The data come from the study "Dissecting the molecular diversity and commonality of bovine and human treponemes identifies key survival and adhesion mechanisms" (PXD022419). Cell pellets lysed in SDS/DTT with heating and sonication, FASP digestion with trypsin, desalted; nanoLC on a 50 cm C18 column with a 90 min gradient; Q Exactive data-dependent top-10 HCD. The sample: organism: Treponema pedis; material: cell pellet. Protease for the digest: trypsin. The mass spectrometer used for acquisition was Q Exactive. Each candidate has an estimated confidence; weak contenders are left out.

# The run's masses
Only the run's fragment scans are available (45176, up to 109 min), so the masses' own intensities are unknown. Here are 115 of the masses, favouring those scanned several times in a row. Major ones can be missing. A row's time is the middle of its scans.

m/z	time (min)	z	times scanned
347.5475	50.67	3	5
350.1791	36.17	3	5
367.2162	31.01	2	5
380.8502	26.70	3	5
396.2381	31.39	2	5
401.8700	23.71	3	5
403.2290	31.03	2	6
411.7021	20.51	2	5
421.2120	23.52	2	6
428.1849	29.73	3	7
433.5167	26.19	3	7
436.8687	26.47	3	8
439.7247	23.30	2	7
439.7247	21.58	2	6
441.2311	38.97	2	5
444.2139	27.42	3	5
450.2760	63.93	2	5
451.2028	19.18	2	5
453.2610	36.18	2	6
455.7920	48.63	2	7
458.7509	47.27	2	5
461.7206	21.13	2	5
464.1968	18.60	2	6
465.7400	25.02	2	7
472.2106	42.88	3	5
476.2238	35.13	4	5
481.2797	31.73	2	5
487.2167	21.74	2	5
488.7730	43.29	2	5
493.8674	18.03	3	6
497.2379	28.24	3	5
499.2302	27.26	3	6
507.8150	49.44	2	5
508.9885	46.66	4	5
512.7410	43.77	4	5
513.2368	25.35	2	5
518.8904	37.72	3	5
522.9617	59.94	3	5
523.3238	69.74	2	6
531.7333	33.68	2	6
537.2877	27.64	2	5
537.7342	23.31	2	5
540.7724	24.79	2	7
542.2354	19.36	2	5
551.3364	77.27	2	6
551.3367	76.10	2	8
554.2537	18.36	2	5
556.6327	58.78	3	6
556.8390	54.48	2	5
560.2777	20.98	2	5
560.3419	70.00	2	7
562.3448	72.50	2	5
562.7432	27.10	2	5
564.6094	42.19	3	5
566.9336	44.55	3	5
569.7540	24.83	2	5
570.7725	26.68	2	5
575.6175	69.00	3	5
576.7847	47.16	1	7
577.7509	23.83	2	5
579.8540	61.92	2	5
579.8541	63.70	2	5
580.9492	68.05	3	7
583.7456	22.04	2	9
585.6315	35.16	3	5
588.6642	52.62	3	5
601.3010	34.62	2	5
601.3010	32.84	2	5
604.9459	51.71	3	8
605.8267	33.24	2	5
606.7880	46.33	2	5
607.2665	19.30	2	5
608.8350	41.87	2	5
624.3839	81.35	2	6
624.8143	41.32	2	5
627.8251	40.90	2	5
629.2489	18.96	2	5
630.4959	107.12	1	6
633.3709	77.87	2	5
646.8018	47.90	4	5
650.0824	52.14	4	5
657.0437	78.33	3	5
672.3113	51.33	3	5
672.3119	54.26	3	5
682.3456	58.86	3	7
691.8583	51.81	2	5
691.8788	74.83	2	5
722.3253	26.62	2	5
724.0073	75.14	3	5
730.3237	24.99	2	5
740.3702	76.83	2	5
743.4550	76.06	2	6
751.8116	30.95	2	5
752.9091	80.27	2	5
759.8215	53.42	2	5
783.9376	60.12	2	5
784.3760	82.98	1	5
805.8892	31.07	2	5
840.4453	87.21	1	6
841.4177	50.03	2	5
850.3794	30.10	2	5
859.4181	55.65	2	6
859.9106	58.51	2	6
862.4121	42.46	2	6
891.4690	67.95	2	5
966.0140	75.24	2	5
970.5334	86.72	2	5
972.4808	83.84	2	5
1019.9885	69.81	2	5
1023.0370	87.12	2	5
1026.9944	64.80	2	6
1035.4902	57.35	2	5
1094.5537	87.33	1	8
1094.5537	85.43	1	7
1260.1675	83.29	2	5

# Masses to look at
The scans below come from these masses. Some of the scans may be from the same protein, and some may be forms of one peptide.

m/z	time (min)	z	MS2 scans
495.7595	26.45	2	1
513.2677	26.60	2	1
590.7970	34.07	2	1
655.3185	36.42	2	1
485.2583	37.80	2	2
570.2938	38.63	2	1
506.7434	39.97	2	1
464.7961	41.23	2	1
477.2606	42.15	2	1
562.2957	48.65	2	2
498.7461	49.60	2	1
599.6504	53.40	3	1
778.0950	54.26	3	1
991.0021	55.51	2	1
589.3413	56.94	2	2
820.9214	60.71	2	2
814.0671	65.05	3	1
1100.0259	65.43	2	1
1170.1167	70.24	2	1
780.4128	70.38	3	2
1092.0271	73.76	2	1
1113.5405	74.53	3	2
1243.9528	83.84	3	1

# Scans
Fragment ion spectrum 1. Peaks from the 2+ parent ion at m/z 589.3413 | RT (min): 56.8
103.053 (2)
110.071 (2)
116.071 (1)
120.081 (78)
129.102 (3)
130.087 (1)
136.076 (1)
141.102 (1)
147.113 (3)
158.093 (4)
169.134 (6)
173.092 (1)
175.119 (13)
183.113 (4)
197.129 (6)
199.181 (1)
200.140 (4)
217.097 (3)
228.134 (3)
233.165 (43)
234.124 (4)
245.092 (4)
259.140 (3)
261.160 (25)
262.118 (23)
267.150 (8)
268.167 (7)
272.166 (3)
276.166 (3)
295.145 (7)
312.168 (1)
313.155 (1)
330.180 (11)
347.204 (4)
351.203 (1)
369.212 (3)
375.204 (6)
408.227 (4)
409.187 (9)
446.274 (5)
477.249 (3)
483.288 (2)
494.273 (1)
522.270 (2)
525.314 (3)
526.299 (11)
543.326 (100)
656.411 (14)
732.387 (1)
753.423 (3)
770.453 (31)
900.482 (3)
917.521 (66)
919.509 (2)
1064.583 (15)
Call: IFFNIPVATR
Estimated probability: 0.99
From: Chemotaxis protein CheW (cheW-1, S6A3I6, Treponema pedis)
What each peak is:
imm F: 120.08
y1-NH3: 158.09
int. PV-CO: 169.13
int. AT: 173.09
y1: 175.12
int. PV: 197.13
int. NI-CO: 200.14
int. NI: 228.13
a2: 233.17
int. FN-CO: 234.12
y2-NH3: 259.14
b2: 261.16
int. FN: 262.12
int. FF-CO: 267.15
int. PVA: 268.17
y5(2+): 272.17
y2: 276.17
int. FF: 295.15
y3-NH3: 330.18
y3: 347.20
int. PVAT: 369.21
int. FNI: 375.20
b3: 408.23
int. FFN: 409.19
y4: 446.27
a4: 494.27
b4: 522.27
y5-H2O: 525.31
y5-NH3: 526.30
y5: 543.33
y6: 656.41
y7-NH3: 753.42
y7: 770.45
y8: 917.52
y9: 1064.58

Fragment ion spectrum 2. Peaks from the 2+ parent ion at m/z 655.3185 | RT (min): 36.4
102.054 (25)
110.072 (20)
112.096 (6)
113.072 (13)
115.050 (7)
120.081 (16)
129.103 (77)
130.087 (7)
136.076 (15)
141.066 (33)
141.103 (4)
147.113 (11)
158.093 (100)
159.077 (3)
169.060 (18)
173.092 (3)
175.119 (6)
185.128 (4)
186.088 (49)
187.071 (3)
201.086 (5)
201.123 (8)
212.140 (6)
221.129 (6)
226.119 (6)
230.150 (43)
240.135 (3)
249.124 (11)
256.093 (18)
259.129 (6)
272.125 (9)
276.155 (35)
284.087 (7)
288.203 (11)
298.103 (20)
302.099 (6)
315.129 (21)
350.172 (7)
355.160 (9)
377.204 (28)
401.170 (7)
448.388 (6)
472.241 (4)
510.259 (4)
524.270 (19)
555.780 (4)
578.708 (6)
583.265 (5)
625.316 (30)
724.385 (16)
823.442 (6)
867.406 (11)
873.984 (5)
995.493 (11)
Call: NAEGDVVTFTKE
Estimated probability: 0.99
From: Chemotaxis protein CheW (cheW-1, S6A3I6, Treponema pedis)
What each peak is:
imm E: 102.05
imm F: 120.08
a2: 158.09
int. EG-CO: 159.08
b2-NH3: 169.06
int. AE-CO: 173.09
b2: 186.09
int. EG: 187.07
int. AE: 201.09
int. VT: 201.12
int. TK-H2O: 212.14
int. TF-CO: 221.13
int. TK: 230.15
int. TF: 249.12
y2-NH3: 259.13
int. GDV: 272.13
y2: 276.16
int. EGD-H2O: 284.09
b3-NH3: 298.10
int. EGD: 302.10
b3: 315.13
int. TFT: 350.17
y3: 377.20
y4: 524.27
y5: 625.32
y6: 724.39
y7: 823.44
y9: 995.49

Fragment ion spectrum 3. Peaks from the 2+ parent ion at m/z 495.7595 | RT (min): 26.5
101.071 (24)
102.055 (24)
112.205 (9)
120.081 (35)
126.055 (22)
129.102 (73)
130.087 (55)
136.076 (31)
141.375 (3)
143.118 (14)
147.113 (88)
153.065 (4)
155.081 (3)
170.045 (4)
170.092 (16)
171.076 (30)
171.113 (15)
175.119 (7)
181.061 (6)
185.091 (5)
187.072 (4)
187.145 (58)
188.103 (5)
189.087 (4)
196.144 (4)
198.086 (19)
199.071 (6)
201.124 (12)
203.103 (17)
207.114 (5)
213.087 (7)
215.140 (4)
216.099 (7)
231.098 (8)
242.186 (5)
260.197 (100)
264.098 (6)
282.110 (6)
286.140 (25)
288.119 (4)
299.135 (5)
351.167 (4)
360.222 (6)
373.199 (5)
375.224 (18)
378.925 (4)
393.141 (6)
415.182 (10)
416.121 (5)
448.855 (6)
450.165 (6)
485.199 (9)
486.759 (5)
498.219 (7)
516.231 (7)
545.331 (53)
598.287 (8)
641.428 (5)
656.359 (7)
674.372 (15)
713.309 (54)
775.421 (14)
Call: QSTEGLDIK
Estimated probability: 0.99
From: Chemotaxis protein CheW (cheW-1, S6A3I6, Treponema pedis)
What each peak is:
a1: 101.07
imm E: 102.06
y1-H2O: 129.10
y1-NH3: 130.09
int. GL-CO: 143.12
y1: 147.11
int. ST-H2O: 171.08
int. GL: 171.11
int. EG: 187.07
a2: 188.10
int. ST: 189.09
b2-H2O: 198.09
b2-NH3: 199.07
int. TE-CO: 203.10
int. TE-H2O: 213.09
b2: 216.10
int. TE: 231.10
y2-H2O: 242.19
y2: 260.20
int. GLD: 286.14
int. TEG: 288.12
b3-H2O: 299.14
y3: 375.22
int. EGLD: 415.18
b5-H2O: 485.20
prec-H2O(2+): 486.76
y5: 545.33
b6-H2O: 598.29
y6-H2O: 656.36
y6: 674.37
b7-H2O: 713.31
y7: 775.42

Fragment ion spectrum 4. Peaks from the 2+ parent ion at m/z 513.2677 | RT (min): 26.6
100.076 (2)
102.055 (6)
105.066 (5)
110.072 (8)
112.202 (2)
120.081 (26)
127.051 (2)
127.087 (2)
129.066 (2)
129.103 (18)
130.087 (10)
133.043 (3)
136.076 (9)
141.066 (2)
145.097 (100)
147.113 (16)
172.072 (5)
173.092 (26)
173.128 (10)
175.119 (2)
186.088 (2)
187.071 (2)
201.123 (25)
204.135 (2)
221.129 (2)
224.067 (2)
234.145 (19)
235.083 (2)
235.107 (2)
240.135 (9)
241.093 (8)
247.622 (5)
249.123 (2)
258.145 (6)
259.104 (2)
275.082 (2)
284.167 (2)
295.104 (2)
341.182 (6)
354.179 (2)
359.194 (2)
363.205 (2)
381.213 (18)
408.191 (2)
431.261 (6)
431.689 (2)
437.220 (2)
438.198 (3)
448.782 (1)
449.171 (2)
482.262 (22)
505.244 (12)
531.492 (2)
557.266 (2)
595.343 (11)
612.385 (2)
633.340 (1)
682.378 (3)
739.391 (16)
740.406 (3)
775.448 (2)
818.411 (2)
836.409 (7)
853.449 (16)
Call: TANGSLTFSK
Estimated probability: 0.99
From: Chemotaxis protein CheW (cheW-1, S6A3I6, Treponema pedis)
What each peak is:
imm F: 120.08
y1-H2O: 129.10
y1-NH3: 130.09
a2: 145.10
y1: 147.11
int. NG: 172.07
b2: 173.09
int. SL-CO: 173.13
int. AN: 186.09
int. SL: 201.12
int. TF-CO: 221.13
y2: 234.15
int. FS: 235.11
int. GSL-H2O: 240.14
int. NGS-H2O: 241.09
int. TF: 249.12
int. GSL: 258.15
int. NGS: 259.10
int. GSLT: 359.19
y3-H2O: 363.21
y3: 381.21
y4: 482.26
y5: 595.34
y6: 682.38
y8-NH3: 836.41
y8: 853.45

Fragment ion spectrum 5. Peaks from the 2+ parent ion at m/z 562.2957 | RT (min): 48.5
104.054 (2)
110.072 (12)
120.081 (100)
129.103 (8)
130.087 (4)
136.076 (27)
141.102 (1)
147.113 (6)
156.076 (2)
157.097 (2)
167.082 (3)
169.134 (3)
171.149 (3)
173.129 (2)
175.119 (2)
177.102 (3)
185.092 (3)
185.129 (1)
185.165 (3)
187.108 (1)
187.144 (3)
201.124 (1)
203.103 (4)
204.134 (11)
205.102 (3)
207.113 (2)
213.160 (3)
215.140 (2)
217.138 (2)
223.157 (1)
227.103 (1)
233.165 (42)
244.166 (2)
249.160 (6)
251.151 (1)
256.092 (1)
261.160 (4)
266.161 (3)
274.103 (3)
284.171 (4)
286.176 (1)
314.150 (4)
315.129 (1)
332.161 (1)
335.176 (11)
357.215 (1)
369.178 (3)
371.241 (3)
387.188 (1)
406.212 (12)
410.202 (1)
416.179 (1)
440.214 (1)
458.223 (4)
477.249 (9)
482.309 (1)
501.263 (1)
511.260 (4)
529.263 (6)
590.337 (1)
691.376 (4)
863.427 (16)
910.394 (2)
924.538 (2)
Call: FIGDTLAAMGK
Estimated probability: 0.99
From: Chemotaxis protein CheW (cheW-1, S6A3I6, Treponema pedis)
What each peak is:
imm M: 104.05
imm F: 120.08
y1-H2O: 129.10
y1-NH3: 130.09
y1: 147.11
int. LA: 185.13
y2-NH3: 187.11
int. TL-CO: 187.14
y2: 204.13
int. TL: 215.14
a2: 233.17
int. GDT-H2O: 256.09
b2: 261.16
int. GDT: 274.10
int. TLA: 286.18
y3: 335.18
int. TLAA: 357.22
int. IGDT: 387.19
y4: 406.21
y5: 477.25
y6: 590.34
y7: 691.38
y9: 863.43

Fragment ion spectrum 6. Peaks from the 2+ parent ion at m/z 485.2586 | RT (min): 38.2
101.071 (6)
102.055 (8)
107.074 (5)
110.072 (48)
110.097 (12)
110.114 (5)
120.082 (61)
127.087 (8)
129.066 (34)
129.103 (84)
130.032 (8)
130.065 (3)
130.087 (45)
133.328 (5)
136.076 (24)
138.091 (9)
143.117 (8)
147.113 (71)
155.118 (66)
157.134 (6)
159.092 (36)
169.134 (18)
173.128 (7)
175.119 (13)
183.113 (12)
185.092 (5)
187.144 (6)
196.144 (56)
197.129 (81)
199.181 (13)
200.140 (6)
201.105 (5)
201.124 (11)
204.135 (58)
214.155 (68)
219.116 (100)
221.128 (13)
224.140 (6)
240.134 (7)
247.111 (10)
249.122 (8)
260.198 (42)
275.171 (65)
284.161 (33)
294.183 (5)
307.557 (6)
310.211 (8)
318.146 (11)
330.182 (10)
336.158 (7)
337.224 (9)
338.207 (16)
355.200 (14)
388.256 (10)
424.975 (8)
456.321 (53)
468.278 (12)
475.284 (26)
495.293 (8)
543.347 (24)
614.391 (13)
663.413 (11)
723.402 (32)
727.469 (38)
Call: M[Oxidation]VTFSLAGK
Estimated probability: 0.99
From: Chemotaxis protein CheW (cheW-1, S6A3I6, Treponema pedis)
What each peak is:
imm F: 120.08
y1-H2O: 129.10
y1-NH3: 130.09
y1: 147.11
b2-CH4SO: 183.11
y2: 204.14
a2: 219.12
b2: 247.11
y3: 275.17
b3-CH4SO: 284.16
int. TFS-H2O: 318.15
int. TFS: 336.16
y4: 388.26
y5: 475.28
y7: 723.40
Likely also present: QILASPVIK, 2+, precursor 484.81. Ions: y2 260.20, y4 456.32, y5 543.35, y6 614.39, y7 727.47

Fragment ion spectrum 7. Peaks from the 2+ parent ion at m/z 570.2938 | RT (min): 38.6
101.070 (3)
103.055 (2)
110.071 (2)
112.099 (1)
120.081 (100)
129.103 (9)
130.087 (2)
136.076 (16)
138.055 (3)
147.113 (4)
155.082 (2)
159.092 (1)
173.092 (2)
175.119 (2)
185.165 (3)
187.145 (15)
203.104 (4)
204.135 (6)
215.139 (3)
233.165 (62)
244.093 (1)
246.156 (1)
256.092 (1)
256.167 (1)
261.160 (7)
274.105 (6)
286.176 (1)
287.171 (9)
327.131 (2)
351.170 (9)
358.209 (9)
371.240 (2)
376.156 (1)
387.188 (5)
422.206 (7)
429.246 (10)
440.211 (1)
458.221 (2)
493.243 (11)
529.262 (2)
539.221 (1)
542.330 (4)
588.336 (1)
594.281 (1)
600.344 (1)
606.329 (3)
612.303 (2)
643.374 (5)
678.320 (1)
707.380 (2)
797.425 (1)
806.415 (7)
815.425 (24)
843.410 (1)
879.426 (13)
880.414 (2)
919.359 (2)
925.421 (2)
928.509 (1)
Relative to scan 5, the neutral mass is about 16.00 Da heavier. Shared peaks include scan 5's b2, y1 and y2. Shifted by that mass: that scan's y3 to 351.17, y4 to 422.21, y5 to 493.24, y6 to 606.33, y7 to 707.38.
Call: FIGDTLAAM[Oxidation]GK
Estimated probability: 0.99
From: Chemotaxis protein CheW (cheW-1, S6A3I6, Treponema pedis)
What each peak is:
imm F: 120.08
y1-H2O: 129.10
y1-NH3: 130.09
y1: 147.11
int. TL-CO: 187.15
y2: 204.14
int. TL: 215.14
a2: 233.17
int. GDT-H2O: 256.09
int. LAA: 256.17
b2: 261.16
int. GDT: 274.11
int. TLA: 286.18
y3-CH4SO: 287.17
y3: 351.17
y4-CH4SO: 358.21
int. IGDT: 387.19
y4: 422.21
y5-CH4SO: 429.25
y9(2+): 440.21
y5: 493.24
y6-CH4SO: 542.33
y6: 606.33
y7-CH4SO: 643.37
y7: 707.38
y9-CH4SO: 815.43
y9: 879.43
y10-CH4SO: 928.51

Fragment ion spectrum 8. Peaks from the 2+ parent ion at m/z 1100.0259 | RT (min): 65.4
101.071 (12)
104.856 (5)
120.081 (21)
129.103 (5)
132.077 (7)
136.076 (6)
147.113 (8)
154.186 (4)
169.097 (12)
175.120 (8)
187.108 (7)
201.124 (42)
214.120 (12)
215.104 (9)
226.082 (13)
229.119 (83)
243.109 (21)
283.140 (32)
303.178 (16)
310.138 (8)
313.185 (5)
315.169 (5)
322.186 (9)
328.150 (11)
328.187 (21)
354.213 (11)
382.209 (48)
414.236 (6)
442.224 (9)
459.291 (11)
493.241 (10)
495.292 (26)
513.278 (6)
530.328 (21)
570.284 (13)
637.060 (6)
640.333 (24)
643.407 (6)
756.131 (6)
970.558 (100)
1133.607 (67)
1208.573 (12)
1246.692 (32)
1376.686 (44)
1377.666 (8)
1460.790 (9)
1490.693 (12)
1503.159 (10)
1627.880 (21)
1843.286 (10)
Call: DVLSFM[Oxidation]NPASQNSLVEEFR
Estimated probability: 0.90
From: Chemotaxis protein CheW (cheW-1, S6A3I6, Treponema pedis)
What each peak is:
imm Q: 101.07
imm F: 120.08
y1: 175.12
a2: 187.11
b2: 215.10
y2: 322.19
b3: 328.19
y12: 1376.69

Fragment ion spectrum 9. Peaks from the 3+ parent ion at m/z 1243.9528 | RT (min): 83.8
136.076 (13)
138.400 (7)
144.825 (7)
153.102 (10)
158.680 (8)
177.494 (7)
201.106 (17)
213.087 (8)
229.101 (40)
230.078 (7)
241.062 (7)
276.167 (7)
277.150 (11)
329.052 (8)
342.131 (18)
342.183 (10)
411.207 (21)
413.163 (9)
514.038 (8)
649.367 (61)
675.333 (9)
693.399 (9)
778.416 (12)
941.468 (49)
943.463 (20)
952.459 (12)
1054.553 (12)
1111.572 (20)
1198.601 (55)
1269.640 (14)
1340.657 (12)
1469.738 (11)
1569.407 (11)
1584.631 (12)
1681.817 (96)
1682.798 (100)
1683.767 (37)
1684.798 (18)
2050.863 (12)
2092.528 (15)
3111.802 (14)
Call: IYANDFDLLAISNAPMLSVPDEAASGIYEPYITR
Estimated probability: 0.90
From: Chemotaxis protein CheW (cheW-1, S6A3I6, Treponema pedis)
What each peak is:
imm Y: 136.08
int. PM-CO: 201.11
int. PD: 213.09
int. PM: 229.10
int. ND: 230.08
y2: 276.17
b2: 277.15
int. PDE: 342.13
int. PML: 342.18
int. PDEA: 413.16
y5: 649.37
y6: 778.42
y7: 941.47
b8: 952.46
y8: 1054.55
y9: 1111.57
y10: 1198.60
y11: 1269.64
y13: 1469.74
y15: 1681.82
y31-H2O(2+): 1682.80

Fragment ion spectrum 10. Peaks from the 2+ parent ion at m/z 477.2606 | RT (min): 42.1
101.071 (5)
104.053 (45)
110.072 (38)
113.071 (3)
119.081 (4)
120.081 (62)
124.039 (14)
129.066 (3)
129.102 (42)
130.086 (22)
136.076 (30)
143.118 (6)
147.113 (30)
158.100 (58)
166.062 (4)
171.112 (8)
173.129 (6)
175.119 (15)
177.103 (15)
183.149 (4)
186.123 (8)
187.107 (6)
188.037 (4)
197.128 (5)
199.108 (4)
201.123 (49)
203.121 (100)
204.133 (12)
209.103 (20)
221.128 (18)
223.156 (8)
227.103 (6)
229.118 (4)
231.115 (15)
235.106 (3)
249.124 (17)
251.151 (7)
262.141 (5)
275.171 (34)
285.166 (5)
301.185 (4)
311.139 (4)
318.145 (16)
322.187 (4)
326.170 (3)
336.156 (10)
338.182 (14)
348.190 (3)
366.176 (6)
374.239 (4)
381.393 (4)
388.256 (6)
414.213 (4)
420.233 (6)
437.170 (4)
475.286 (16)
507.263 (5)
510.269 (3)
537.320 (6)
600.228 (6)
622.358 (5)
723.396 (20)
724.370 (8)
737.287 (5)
Relative to scan 6, the neutral mass is about 16.00 Da lighter. The peaks in common include that scan's y1, y2, y3, y4, y5 and y7. Moved by the same mass: that scan's b2 to 231.12.
Call: MVTFSLAGK
Estimated probability: 0.99
From: Chemotaxis protein CheW (cheW-1, S6A3I6, Treponema pedis)
What each peak is:
int. AG-CO: 101.07
imm M: 104.05
imm F: 120.08
int. AG: 129.07
y1-H2O: 129.10
y1-NH3: 130.09
y1: 147.11
int. VT-CO: 173.13
y2-H2O: 186.12
y2-NH3: 187.11
int. VT: 201.12
a2: 203.12
y2: 204.13
int. TF-CO: 221.13
b2: 231.12
int. FS: 235.11
int. TF: 249.12
y3: 275.17
int. TFS-H2O: 318.15
int. TFS: 336.16
int. VTF: 348.19
y4: 388.26
y5: 475.29
y6: 622.36
y7: 723.40

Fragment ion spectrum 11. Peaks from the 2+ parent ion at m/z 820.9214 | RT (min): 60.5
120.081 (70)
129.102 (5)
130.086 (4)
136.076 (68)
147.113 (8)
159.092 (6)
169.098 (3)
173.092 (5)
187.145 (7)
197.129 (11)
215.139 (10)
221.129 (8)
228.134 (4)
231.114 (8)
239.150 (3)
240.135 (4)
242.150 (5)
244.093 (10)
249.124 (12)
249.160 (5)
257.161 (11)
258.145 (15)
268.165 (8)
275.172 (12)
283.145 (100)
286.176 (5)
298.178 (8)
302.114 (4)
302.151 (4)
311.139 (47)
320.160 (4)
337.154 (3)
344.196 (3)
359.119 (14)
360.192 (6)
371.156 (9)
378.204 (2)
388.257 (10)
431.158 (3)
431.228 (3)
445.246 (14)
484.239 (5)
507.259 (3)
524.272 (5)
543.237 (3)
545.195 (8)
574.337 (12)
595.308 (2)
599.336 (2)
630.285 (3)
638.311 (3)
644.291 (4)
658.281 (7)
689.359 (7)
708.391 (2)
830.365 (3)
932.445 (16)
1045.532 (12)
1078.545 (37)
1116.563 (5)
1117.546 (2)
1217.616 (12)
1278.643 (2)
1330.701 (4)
Call: FYITAINEDWIQK
Estimated probability: 0.99
From: Chemotaxis protein CheW (cheW-1, S6A3I6, Treponema pedis)
What each peak is:
imm F: 120.08
y1-H2O: 129.10
y1-NH3: 130.09
imm Y: 136.08
y1: 147.11
imm W: 159.09
int. TA: 173.09
int. IT-CO: 187.15
int. IT-H2O: 197.13
int. IT: 215.14
int. IN: 228.13
int. IQ: 242.15
int. NE: 244.09
y2-H2O: 257.16
y2-NH3: 258.15
int. ITA-H2O: 268.17
y2: 275.17
a2: 283.15
int. ITA: 286.18
int. DW: 302.11
b2: 311.14
int. NED: 359.12
int. YIT-H2O: 360.19
int. YIT: 378.20
y3: 388.26
int. EDW: 431.16
b4-H2O: 507.26
y4: 574.34
y5: 689.36
y7: 932.45
y8: 1045.53
y9: 1116.56
y10: 1217.62
y11: 1330.70

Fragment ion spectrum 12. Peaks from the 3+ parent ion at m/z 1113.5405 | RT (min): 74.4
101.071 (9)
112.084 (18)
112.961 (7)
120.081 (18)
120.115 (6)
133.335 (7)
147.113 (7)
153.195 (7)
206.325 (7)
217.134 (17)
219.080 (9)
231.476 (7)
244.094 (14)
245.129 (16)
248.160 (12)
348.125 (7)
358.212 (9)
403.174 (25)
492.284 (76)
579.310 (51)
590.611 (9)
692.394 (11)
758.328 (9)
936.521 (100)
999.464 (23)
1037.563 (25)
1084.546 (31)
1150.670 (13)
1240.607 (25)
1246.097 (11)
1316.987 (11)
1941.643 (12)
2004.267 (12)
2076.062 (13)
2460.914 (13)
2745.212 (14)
Call: DMRPSGNLQIQNEQDADEFLTPFLSPFTK
Estimated probability: 0.90
From: Chemotaxis protein CheW (cheW-1, S6A3I6, Treponema pedis)
What each peak is:
imm Q: 101.07
imm F: 120.08
y1: 147.11
int. PF-CO: 217.13
a2: 219.08
int. NE: 244.09
int. PF: 245.13
y2: 248.16
int. PFL: 358.21
b3: 403.17
y4: 492.28
y5: 579.31
y6: 692.39
b7: 758.33
y8: 936.52
b9: 999.46
y9: 1037.56
y10: 1150.67
b11: 1240.61

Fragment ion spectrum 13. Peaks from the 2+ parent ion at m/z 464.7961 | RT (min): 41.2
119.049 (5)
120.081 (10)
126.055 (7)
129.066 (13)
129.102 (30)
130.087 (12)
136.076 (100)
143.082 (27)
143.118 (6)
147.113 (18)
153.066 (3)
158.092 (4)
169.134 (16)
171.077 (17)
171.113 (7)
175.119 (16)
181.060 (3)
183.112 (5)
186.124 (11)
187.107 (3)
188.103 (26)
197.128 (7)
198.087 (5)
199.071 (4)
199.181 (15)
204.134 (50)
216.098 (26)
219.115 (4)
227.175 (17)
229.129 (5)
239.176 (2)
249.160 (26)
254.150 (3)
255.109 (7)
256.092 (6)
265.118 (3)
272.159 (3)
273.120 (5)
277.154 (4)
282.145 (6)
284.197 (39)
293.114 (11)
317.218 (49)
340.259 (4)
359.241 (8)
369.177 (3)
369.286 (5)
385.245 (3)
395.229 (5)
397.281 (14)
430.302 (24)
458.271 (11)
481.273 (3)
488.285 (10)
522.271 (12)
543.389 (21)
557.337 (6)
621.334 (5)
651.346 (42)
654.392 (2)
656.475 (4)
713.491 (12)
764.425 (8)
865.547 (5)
Call: NTGIIILGK
Estimated probability: 0.99
From: Chemotaxis protein CheW (cheW-1, S6A3I6, Treponema pedis)
What each peak is:
y1-H2O: 129.10
y1-NH3: 130.09
y1: 147.11
y2-H2O: 186.12
y2-NH3: 187.11
a2: 188.10
b2-H2O: 198.09
b2-NH3: 199.07
y2: 204.13
b2: 216.10
int. TGI-H2O: 254.15
b3-H2O: 255.11
b3-NH3: 256.09
int. TGI: 272.16
b3: 273.12
int. GII: 284.20
y3: 317.22
int. III: 340.26
b4-NH3: 369.18
int. TGII: 385.25
int. GIII: 397.28
y4: 430.30
b5-H2O: 481.27
y5: 543.39
y6: 656.48
y7: 713.49

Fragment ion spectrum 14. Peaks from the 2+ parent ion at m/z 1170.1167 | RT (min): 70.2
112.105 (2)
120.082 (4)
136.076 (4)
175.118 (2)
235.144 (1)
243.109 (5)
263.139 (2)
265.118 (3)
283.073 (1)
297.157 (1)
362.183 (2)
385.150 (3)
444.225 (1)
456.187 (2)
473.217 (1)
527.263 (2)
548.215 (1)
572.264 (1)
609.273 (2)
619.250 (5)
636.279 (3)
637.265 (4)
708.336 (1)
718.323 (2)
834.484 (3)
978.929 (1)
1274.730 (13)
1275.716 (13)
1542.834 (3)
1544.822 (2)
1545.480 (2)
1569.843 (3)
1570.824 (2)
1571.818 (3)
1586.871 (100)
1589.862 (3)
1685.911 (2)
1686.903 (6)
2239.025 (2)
Call: AGNFTYVPNTPPFVLGVYNLR
Estimated probability: 0.90
From: Chemotaxis protein CheW (cheW-1, S6A3I6, Treponema pedis)
What each peak is:
imm F: 120.08
imm Y: 136.08
y1: 175.12
int. YV-CO: 235.14
b3: 243.11
int. YV: 263.14
int. TY: 265.12
b5-H2O: 473.22
b6-H2O: 636.28
b6-NH3: 637.27
y7: 834.48
y11: 1274.73
y14-NH3: 1569.84
y14: 1586.87
y15: 1685.91

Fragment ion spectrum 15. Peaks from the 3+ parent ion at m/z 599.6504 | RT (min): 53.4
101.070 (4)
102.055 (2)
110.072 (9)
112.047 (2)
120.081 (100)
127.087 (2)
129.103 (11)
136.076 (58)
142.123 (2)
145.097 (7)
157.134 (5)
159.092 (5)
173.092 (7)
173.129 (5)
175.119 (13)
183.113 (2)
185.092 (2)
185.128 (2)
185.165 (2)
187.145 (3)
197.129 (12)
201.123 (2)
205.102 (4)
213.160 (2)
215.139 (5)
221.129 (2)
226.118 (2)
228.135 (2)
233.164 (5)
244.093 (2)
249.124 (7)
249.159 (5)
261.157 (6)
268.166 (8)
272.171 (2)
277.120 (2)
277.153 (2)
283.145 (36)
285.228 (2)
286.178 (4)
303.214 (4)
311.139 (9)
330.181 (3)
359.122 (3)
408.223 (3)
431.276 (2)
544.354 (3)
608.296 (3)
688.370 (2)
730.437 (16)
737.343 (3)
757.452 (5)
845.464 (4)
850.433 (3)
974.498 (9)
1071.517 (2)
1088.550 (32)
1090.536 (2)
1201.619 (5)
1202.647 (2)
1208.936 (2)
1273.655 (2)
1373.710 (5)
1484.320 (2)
Against scan 11, the neutral mass is about 156.10 Da heavier. The peaks in common include scan 11's b2. Moved by the same mass: scan 11's y1 to 303.21 (y2 here), y2 to 431.28 (y3 here), y3 to 544.35 (y4 here), y4 to 730.44 (y5 here), y5 to 845.46 (y6 here).
Call: FYITAINEDWIQKR
Estimated probability: 0.99
From: Chemotaxis protein CheW (cheW-1, S6A3I6, Treponema pedis)
What each peak is:
imm Q: 101.07
imm E: 102.06
imm F: 120.08
imm Y: 136.08
int. TA-CO: 145.10
int. AI-CO: 157.13
imm W: 159.09
int. TA: 173.09
y1: 175.12
int. AI: 185.13
int. IT-CO: 187.15
int. IT-H2O: 197.13
int. IT: 215.14
int. IN: 228.14
int. NE: 244.09
int. YI-CO: 249.16
int. ITA-H2O: 268.17
int. YI: 277.15
a2: 283.15
int. ITA: 286.18
y2: 303.21
b2: 311.14
int. NED: 359.12
y3: 431.28
y4: 544.35
y5: 730.44
y6: 845.46
y7: 974.50
y8-NH3: 1071.52
y8: 1088.55
y11: 1373.71

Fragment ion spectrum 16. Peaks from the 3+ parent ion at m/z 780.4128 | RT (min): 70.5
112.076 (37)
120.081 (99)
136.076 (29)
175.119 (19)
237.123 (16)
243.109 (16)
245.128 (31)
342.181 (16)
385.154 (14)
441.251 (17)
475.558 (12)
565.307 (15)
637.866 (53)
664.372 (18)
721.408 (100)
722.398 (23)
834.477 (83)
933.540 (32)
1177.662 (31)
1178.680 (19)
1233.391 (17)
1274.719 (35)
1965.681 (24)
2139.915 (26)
The same neutral mass as scan 14, at another charge and at about the same time. Recurring here: scan 14's b3, y1, y7 and y11.
Call: AGNFTYVPNTPPFVLGVYNLR
Estimated probability: 0.90
From: Chemotaxis protein CheW (cheW-1, S6A3I6, Treponema pedis)
What each peak is:
imm F: 120.08
imm Y: 136.08
y1: 175.12
b3: 243.11
int. PF: 245.13
int. PPF: 342.18
int. PPFV: 441.25
y4: 565.31
y11(2+): 637.87
y5: 664.37
y6: 721.41
y7: 834.48
y8: 933.54
y10: 1177.66
y11: 1274.72

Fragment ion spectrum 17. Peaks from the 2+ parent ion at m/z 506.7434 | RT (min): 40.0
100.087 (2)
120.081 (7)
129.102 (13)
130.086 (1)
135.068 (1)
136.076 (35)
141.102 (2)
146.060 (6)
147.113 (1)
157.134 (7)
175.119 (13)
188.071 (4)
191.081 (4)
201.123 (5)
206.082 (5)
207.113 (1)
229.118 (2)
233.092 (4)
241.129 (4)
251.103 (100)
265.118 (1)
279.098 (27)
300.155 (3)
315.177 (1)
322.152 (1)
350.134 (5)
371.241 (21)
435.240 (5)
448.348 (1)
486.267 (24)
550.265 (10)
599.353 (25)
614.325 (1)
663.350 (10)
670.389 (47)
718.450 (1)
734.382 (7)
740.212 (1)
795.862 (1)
Call: DYAIDIM[Oxidation]R
Estimated probability: 0.99
From: Chemotaxis protein CheW (cheW-1, S6A3I6, Treponema pedis)
What each peak is:
imm Y: 136.08
y1: 175.12
int. ID-CO: 201.12
int. ID: 229.12
a2: 251.10
b2: 279.10
int. AID: 300.16
y2: 322.15
b3: 350.13
y3-CH4SO: 371.24
y3: 435.24
y4-CH4SO: 486.27
y4: 550.27
y5-CH4SO: 599.35
y5: 663.35
y6-CH4SO: 670.39
y6: 734.38

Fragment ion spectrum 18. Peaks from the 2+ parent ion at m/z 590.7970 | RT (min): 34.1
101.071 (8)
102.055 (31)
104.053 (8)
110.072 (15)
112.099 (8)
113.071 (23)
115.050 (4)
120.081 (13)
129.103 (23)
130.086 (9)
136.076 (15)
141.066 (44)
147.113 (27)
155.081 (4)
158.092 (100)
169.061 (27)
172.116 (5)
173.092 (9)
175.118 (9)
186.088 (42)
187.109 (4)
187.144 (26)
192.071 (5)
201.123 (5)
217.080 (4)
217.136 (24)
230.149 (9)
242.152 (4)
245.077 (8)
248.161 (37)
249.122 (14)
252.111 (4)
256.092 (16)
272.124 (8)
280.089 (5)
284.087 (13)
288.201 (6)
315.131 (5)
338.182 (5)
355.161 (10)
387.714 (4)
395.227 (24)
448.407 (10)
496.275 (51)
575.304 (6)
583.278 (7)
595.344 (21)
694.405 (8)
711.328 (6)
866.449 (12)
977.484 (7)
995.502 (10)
Relative to scan 2, this peptide measures about 129.04 Da lighter. Recurring here: that scan's b2 and b3. Moved by the same mass: that scan's y2 to 147.11 (y1 here), y3 to 248.16 (y2 here), y4 to 395.23 (y3 here), y5 to 496.28 (y4 here), y6 to 595.34 (y5 here).
Call: NAEGDVVTFTK
Estimated probability: 0.99
From: Chemotaxis protein CheW (cheW-1, S6A3I6, Treponema pedis)
What each peak is:
imm E: 102.06
imm F: 120.08
y1-H2O: 129.10
y1-NH3: 130.09
y1: 147.11
a2: 158.09
b2-NH3: 169.06
b2: 186.09
int. VT: 201.12
y2-H2O: 230.15
y2: 248.16
int. TF: 249.12
int. GDV: 272.12
b3: 315.13
y3: 395.23
y4: 496.28
y5: 595.34
y6: 694.41
y8: 866.45
y9-H2O: 977.48
y9: 995.50

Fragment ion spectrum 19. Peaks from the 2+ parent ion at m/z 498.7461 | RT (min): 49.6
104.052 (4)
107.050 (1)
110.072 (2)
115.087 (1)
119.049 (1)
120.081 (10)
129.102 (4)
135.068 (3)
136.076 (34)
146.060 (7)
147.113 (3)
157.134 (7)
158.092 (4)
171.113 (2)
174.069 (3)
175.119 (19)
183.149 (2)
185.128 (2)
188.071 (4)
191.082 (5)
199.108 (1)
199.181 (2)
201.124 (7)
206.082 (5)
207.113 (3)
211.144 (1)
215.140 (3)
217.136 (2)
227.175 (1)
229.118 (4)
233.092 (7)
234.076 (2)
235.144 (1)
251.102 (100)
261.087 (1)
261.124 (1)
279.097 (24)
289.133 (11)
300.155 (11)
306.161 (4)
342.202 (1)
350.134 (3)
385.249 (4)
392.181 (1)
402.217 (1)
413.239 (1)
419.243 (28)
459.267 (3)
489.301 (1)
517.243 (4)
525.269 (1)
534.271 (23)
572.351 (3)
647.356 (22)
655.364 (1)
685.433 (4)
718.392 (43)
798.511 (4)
Relative to scan 17, this peptide measures about 15.99 Da lighter. Shared peaks include scan 17's b2, b3 and y1. Shifted by that mass: scan 17's y2 to 306.16, y3 to 419.24, y4 to 534.27, y5 to 647.36, y6 to 718.39.
Call: DYAIDIMR
Estimated probability: 0.99
From: Chemotaxis protein CheW (cheW-1, S6A3I6, Treponema pedis)
What each peak is:
imm M: 104.05
imm Y: 136.08
int. AI-CO: 157.13
y1-NH3: 158.09
y1: 175.12
int. AI: 185.13
int. ID-CO: 201.12
int. ID: 229.12
a2: 251.10
b2-H2O: 261.09
b2: 279.10
y2-NH3: 289.13
int. AID: 300.16
y2: 306.16
int. IDI: 342.20
b3: 350.13
y3-NH3: 402.22
int. AIDI: 413.24
y3: 419.24
y4-NH3: 517.24
y4: 534.27
y5: 647.36
y6: 718.39

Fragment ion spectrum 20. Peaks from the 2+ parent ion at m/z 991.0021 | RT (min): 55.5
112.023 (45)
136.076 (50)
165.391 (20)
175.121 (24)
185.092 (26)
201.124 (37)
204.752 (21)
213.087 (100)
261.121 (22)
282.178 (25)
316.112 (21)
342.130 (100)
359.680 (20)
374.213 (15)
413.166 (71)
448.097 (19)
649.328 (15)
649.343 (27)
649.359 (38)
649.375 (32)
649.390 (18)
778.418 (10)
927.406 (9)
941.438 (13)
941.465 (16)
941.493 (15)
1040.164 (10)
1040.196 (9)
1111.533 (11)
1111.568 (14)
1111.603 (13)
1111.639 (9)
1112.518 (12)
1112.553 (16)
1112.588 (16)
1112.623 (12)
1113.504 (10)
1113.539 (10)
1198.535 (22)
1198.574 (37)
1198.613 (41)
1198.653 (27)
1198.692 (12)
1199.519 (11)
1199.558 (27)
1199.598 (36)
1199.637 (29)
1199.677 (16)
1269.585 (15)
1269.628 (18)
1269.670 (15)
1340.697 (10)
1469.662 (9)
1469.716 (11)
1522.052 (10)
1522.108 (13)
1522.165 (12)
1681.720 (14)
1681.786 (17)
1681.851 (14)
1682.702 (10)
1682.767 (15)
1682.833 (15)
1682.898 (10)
Compared with scan 9, this peptide measures about 1748.85 Da lighter. The peaks in common include that scan's y5, y6, y7, y9, y10, y11, y13 and y15.
Call: LSVPDEAASGIYEPYITR
Estimated probability: 0.99
From: Chemotaxis protein CheW (cheW-1, S6A3I6, Treponema pedis)
What each peak is:
imm Y: 136.08
y1: 175.12
b2: 201.12
b3-H2O: 282.18
int. DEA: 316.11
int. PDE: 342.13
int. PDEA: 413.17
y5: 649.36
y6: 778.42
y7: 941.47
y9: 1111.57
y10: 1198.61
y11: 1269.63
y12: 1340.70
y13: 1469.72
y15: 1681.79

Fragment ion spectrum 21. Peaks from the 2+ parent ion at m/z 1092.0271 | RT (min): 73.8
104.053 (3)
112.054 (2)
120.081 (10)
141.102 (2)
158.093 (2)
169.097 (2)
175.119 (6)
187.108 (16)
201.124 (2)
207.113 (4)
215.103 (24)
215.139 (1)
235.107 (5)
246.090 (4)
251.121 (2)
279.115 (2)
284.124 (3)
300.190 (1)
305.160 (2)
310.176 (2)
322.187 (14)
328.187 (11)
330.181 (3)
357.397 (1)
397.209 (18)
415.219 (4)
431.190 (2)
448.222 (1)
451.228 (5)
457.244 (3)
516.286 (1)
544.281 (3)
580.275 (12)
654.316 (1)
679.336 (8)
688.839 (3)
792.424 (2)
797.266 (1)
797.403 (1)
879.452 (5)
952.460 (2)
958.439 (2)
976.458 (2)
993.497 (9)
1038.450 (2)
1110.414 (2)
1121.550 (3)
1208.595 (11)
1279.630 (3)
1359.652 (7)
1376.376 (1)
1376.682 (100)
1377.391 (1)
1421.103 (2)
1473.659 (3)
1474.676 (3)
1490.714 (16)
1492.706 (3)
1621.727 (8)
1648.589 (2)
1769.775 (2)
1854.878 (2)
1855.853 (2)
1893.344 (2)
Compared with scan 8, this peptide measures about 16.00 Da lighter. The peaks in common include that scan's b2, b3, y1, y2 and y12.
Call: DVLSFMNPASQNSLVEEFR
Estimated probability: 0.99
From: Chemotaxis protein CheW (cheW-1, S6A3I6, Treponema pedis)
What each peak is:
imm M: 104.05
imm F: 120.08
int. PA-CO: 141.10
y1-NH3: 158.09
int. PA: 169.10
y1: 175.12
a2: 187.11
int. LS: 201.12
int. SF-CO: 207.11
b2: 215.10
int. SF: 235.11
int. MN: 246.09
int. FM-CO: 251.12
int. FM: 279.12
a3: 300.19
y2-NH3: 305.16
b3-H2O: 310.18
y2: 322.19
b3: 328.19
b4-H2O: 397.21
b4: 415.22
y3: 451.23
b5-H2O: 544.28
y4: 580.28
y5: 679.34
y12(2+): 688.84
y6: 792.42
y7: 879.45
b9-NH3: 958.44
y8-NH3: 976.46
y8: 993.50
y9: 1121.55
y10: 1208.60
y11: 1279.63
y12-NH3: 1359.65
y12: 1376.68
y13: 1490.71
y16: 1855.85

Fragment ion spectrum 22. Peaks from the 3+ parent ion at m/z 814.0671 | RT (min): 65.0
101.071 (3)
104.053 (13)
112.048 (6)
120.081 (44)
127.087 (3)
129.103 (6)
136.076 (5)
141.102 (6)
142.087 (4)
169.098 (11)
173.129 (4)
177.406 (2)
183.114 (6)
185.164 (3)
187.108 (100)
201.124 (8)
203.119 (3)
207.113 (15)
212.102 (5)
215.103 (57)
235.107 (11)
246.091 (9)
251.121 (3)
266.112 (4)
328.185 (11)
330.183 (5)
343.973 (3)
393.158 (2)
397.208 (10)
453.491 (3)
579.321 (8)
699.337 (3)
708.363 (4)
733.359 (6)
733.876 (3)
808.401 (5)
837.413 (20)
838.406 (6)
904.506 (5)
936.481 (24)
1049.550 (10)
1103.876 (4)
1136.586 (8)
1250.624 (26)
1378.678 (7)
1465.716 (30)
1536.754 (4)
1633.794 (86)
Compared with scan 21, the neutral mass is about 257.14 Da heavier. Shared peaks include that scan's b2 and b3. Moved by the same mass: scan 21's y2 to 579.32 (y4 here), y3 to 708.36 (y5 here), y4 to 837.41 (y6 here), y5 to 936.48 (y7 here), y6 to 1049.55 (y8 here).
Call: DVLSFMNPASQNSLVEEFREK
Estimated probability: 0.99
From: Chemotaxis protein CheW (cheW-1, S6A3I6, Treponema pedis)
What each peak is:
imm Q: 101.07
imm M: 104.05
imm F: 120.08
y1-H2O: 129.10
int. PA-CO: 141.10
int. PA: 169.10
a2: 187.11
int. SF-CO: 207.11
int. NP: 212.10
b2: 215.10
int. SF: 235.11
int. MN: 246.09
b3: 328.19
int. FMN: 393.16
b4-H2O: 397.21
y4: 579.32
y5: 708.36
y12(2+): 733.36
prec-NH3(3+): 808.40
y6: 837.41
y7: 936.48
y8: 1049.55
y9: 1136.59
y10: 1250.62
y11: 1378.68
y12: 1465.72
y13: 1536.75
y14: 1633.79

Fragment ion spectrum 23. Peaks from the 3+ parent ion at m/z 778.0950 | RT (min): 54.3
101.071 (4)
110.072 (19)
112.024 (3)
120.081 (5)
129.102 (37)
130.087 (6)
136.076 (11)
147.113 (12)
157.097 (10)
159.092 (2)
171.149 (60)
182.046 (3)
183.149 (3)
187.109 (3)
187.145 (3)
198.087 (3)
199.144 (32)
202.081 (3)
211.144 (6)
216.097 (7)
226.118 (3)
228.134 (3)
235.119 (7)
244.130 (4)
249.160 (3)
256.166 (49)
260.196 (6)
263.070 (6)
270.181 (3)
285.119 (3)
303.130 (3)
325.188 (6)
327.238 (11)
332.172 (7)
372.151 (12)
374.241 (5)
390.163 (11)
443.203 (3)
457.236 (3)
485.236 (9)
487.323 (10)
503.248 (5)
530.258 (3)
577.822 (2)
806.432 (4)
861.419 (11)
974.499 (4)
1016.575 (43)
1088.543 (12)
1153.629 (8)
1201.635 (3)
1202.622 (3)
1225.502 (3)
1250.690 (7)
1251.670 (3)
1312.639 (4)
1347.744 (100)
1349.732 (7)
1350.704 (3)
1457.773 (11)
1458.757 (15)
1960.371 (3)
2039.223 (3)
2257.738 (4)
Call: VVGVSSNTIQPPHPIFGDINIK
Estimated probability: 0.99
From: Chemotaxis protein CheW (cheW-1, S6A3I6, Treponema pedis)
What each peak is:
imm Q: 101.07
imm H: 110.07
imm F: 120.08
y1-H2O: 129.10
y1-NH3: 130.09
y1: 147.11
int. VG: 157.10
a2: 171.15
int. PI-CO: 183.15
int. VS: 187.11
int. NT-H2O: 198.09
b2: 199.14
int. SN: 202.08
int. PI: 211.14
int. NT: 216.10
int. QP: 226.12
int. IN: 228.13
int. PH: 235.12
int. GVS: 244.13
b3: 256.17
y2: 260.20
int. SNT-H2O: 285.12
int. SNT: 303.13
int. PPH: 332.17
y3: 374.24
int. SSNT: 390.16
y4: 487.32
int. PIFGD: 530.26
y7: 806.43
y9: 1016.58
y10: 1153.63
y11: 1250.69
y12: 1347.74

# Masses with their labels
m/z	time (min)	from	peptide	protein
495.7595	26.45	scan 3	QSTEGLDIK	cheW-1
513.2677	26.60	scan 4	TANGSLTFSK	cheW-1
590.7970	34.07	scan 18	NAEGDVVTFTK	cheW-1
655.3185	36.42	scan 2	NAEGDVVTFTKE	cheW-1
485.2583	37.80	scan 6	M[Oxidation]VTFSLAGK	cheW-1
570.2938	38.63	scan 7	FIGDTLAAM[Oxidation]GK	cheW-1
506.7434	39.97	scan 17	DYAIDIM[Oxidation]R	cheW-1
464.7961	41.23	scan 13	NTGIIILGK	cheW-1
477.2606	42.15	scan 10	MVTFSLAGK	cheW-1
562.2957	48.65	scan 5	FIGDTLAAMGK	cheW-1
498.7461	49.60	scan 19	DYAIDIMR	cheW-1
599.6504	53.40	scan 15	FYITAINEDWIQKR	cheW-1
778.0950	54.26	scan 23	VVGVSSNTIQPPHPIFGDINIK	cheW-1
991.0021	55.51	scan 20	LSVPDEAASGIYEPYITR	cheW-1
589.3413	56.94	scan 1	IFFNIPVATR	cheW-1
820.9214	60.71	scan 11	FYITAINEDWIQK	cheW-1
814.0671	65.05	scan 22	DVLSFMNPASQNSLVEEFREK	cheW-1
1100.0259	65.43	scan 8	DVLSFM[Oxidation]NPASQNSLVEEFR	cheW-1
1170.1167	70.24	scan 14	AGNFTYVPNTPPFVLGVYNLR	cheW-1
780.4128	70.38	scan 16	AGNFTYVPNTPPFVLGVYNLR	cheW-1
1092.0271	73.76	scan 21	DVLSFMNPASQNSLVEEFR	cheW-1
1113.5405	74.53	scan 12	DMRPSGNLQIQNEQDADEFLTPFLSPFTK	cheW-1
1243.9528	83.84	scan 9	IYANDFDLLAISNAPMLSVPDEAASGIYEPYITR	cheW-1

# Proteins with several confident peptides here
- Scans 1, 2, 3, 4, 5, 6, 7, 8, 9, 10, 11, 12, 13, 14, 15, 16, 17, 18, 19, 20, 21, 22 and 23: 18 peptides of Chemotaxis protein CheW (cheW-1, S6A3I6, Treponema pedis). These scans cover residues 35-51, 58-78, 89-98, 126-147, 199-232, 238-266, 320-363, 392-412, 415-423 and 436-447 of its 447 residues.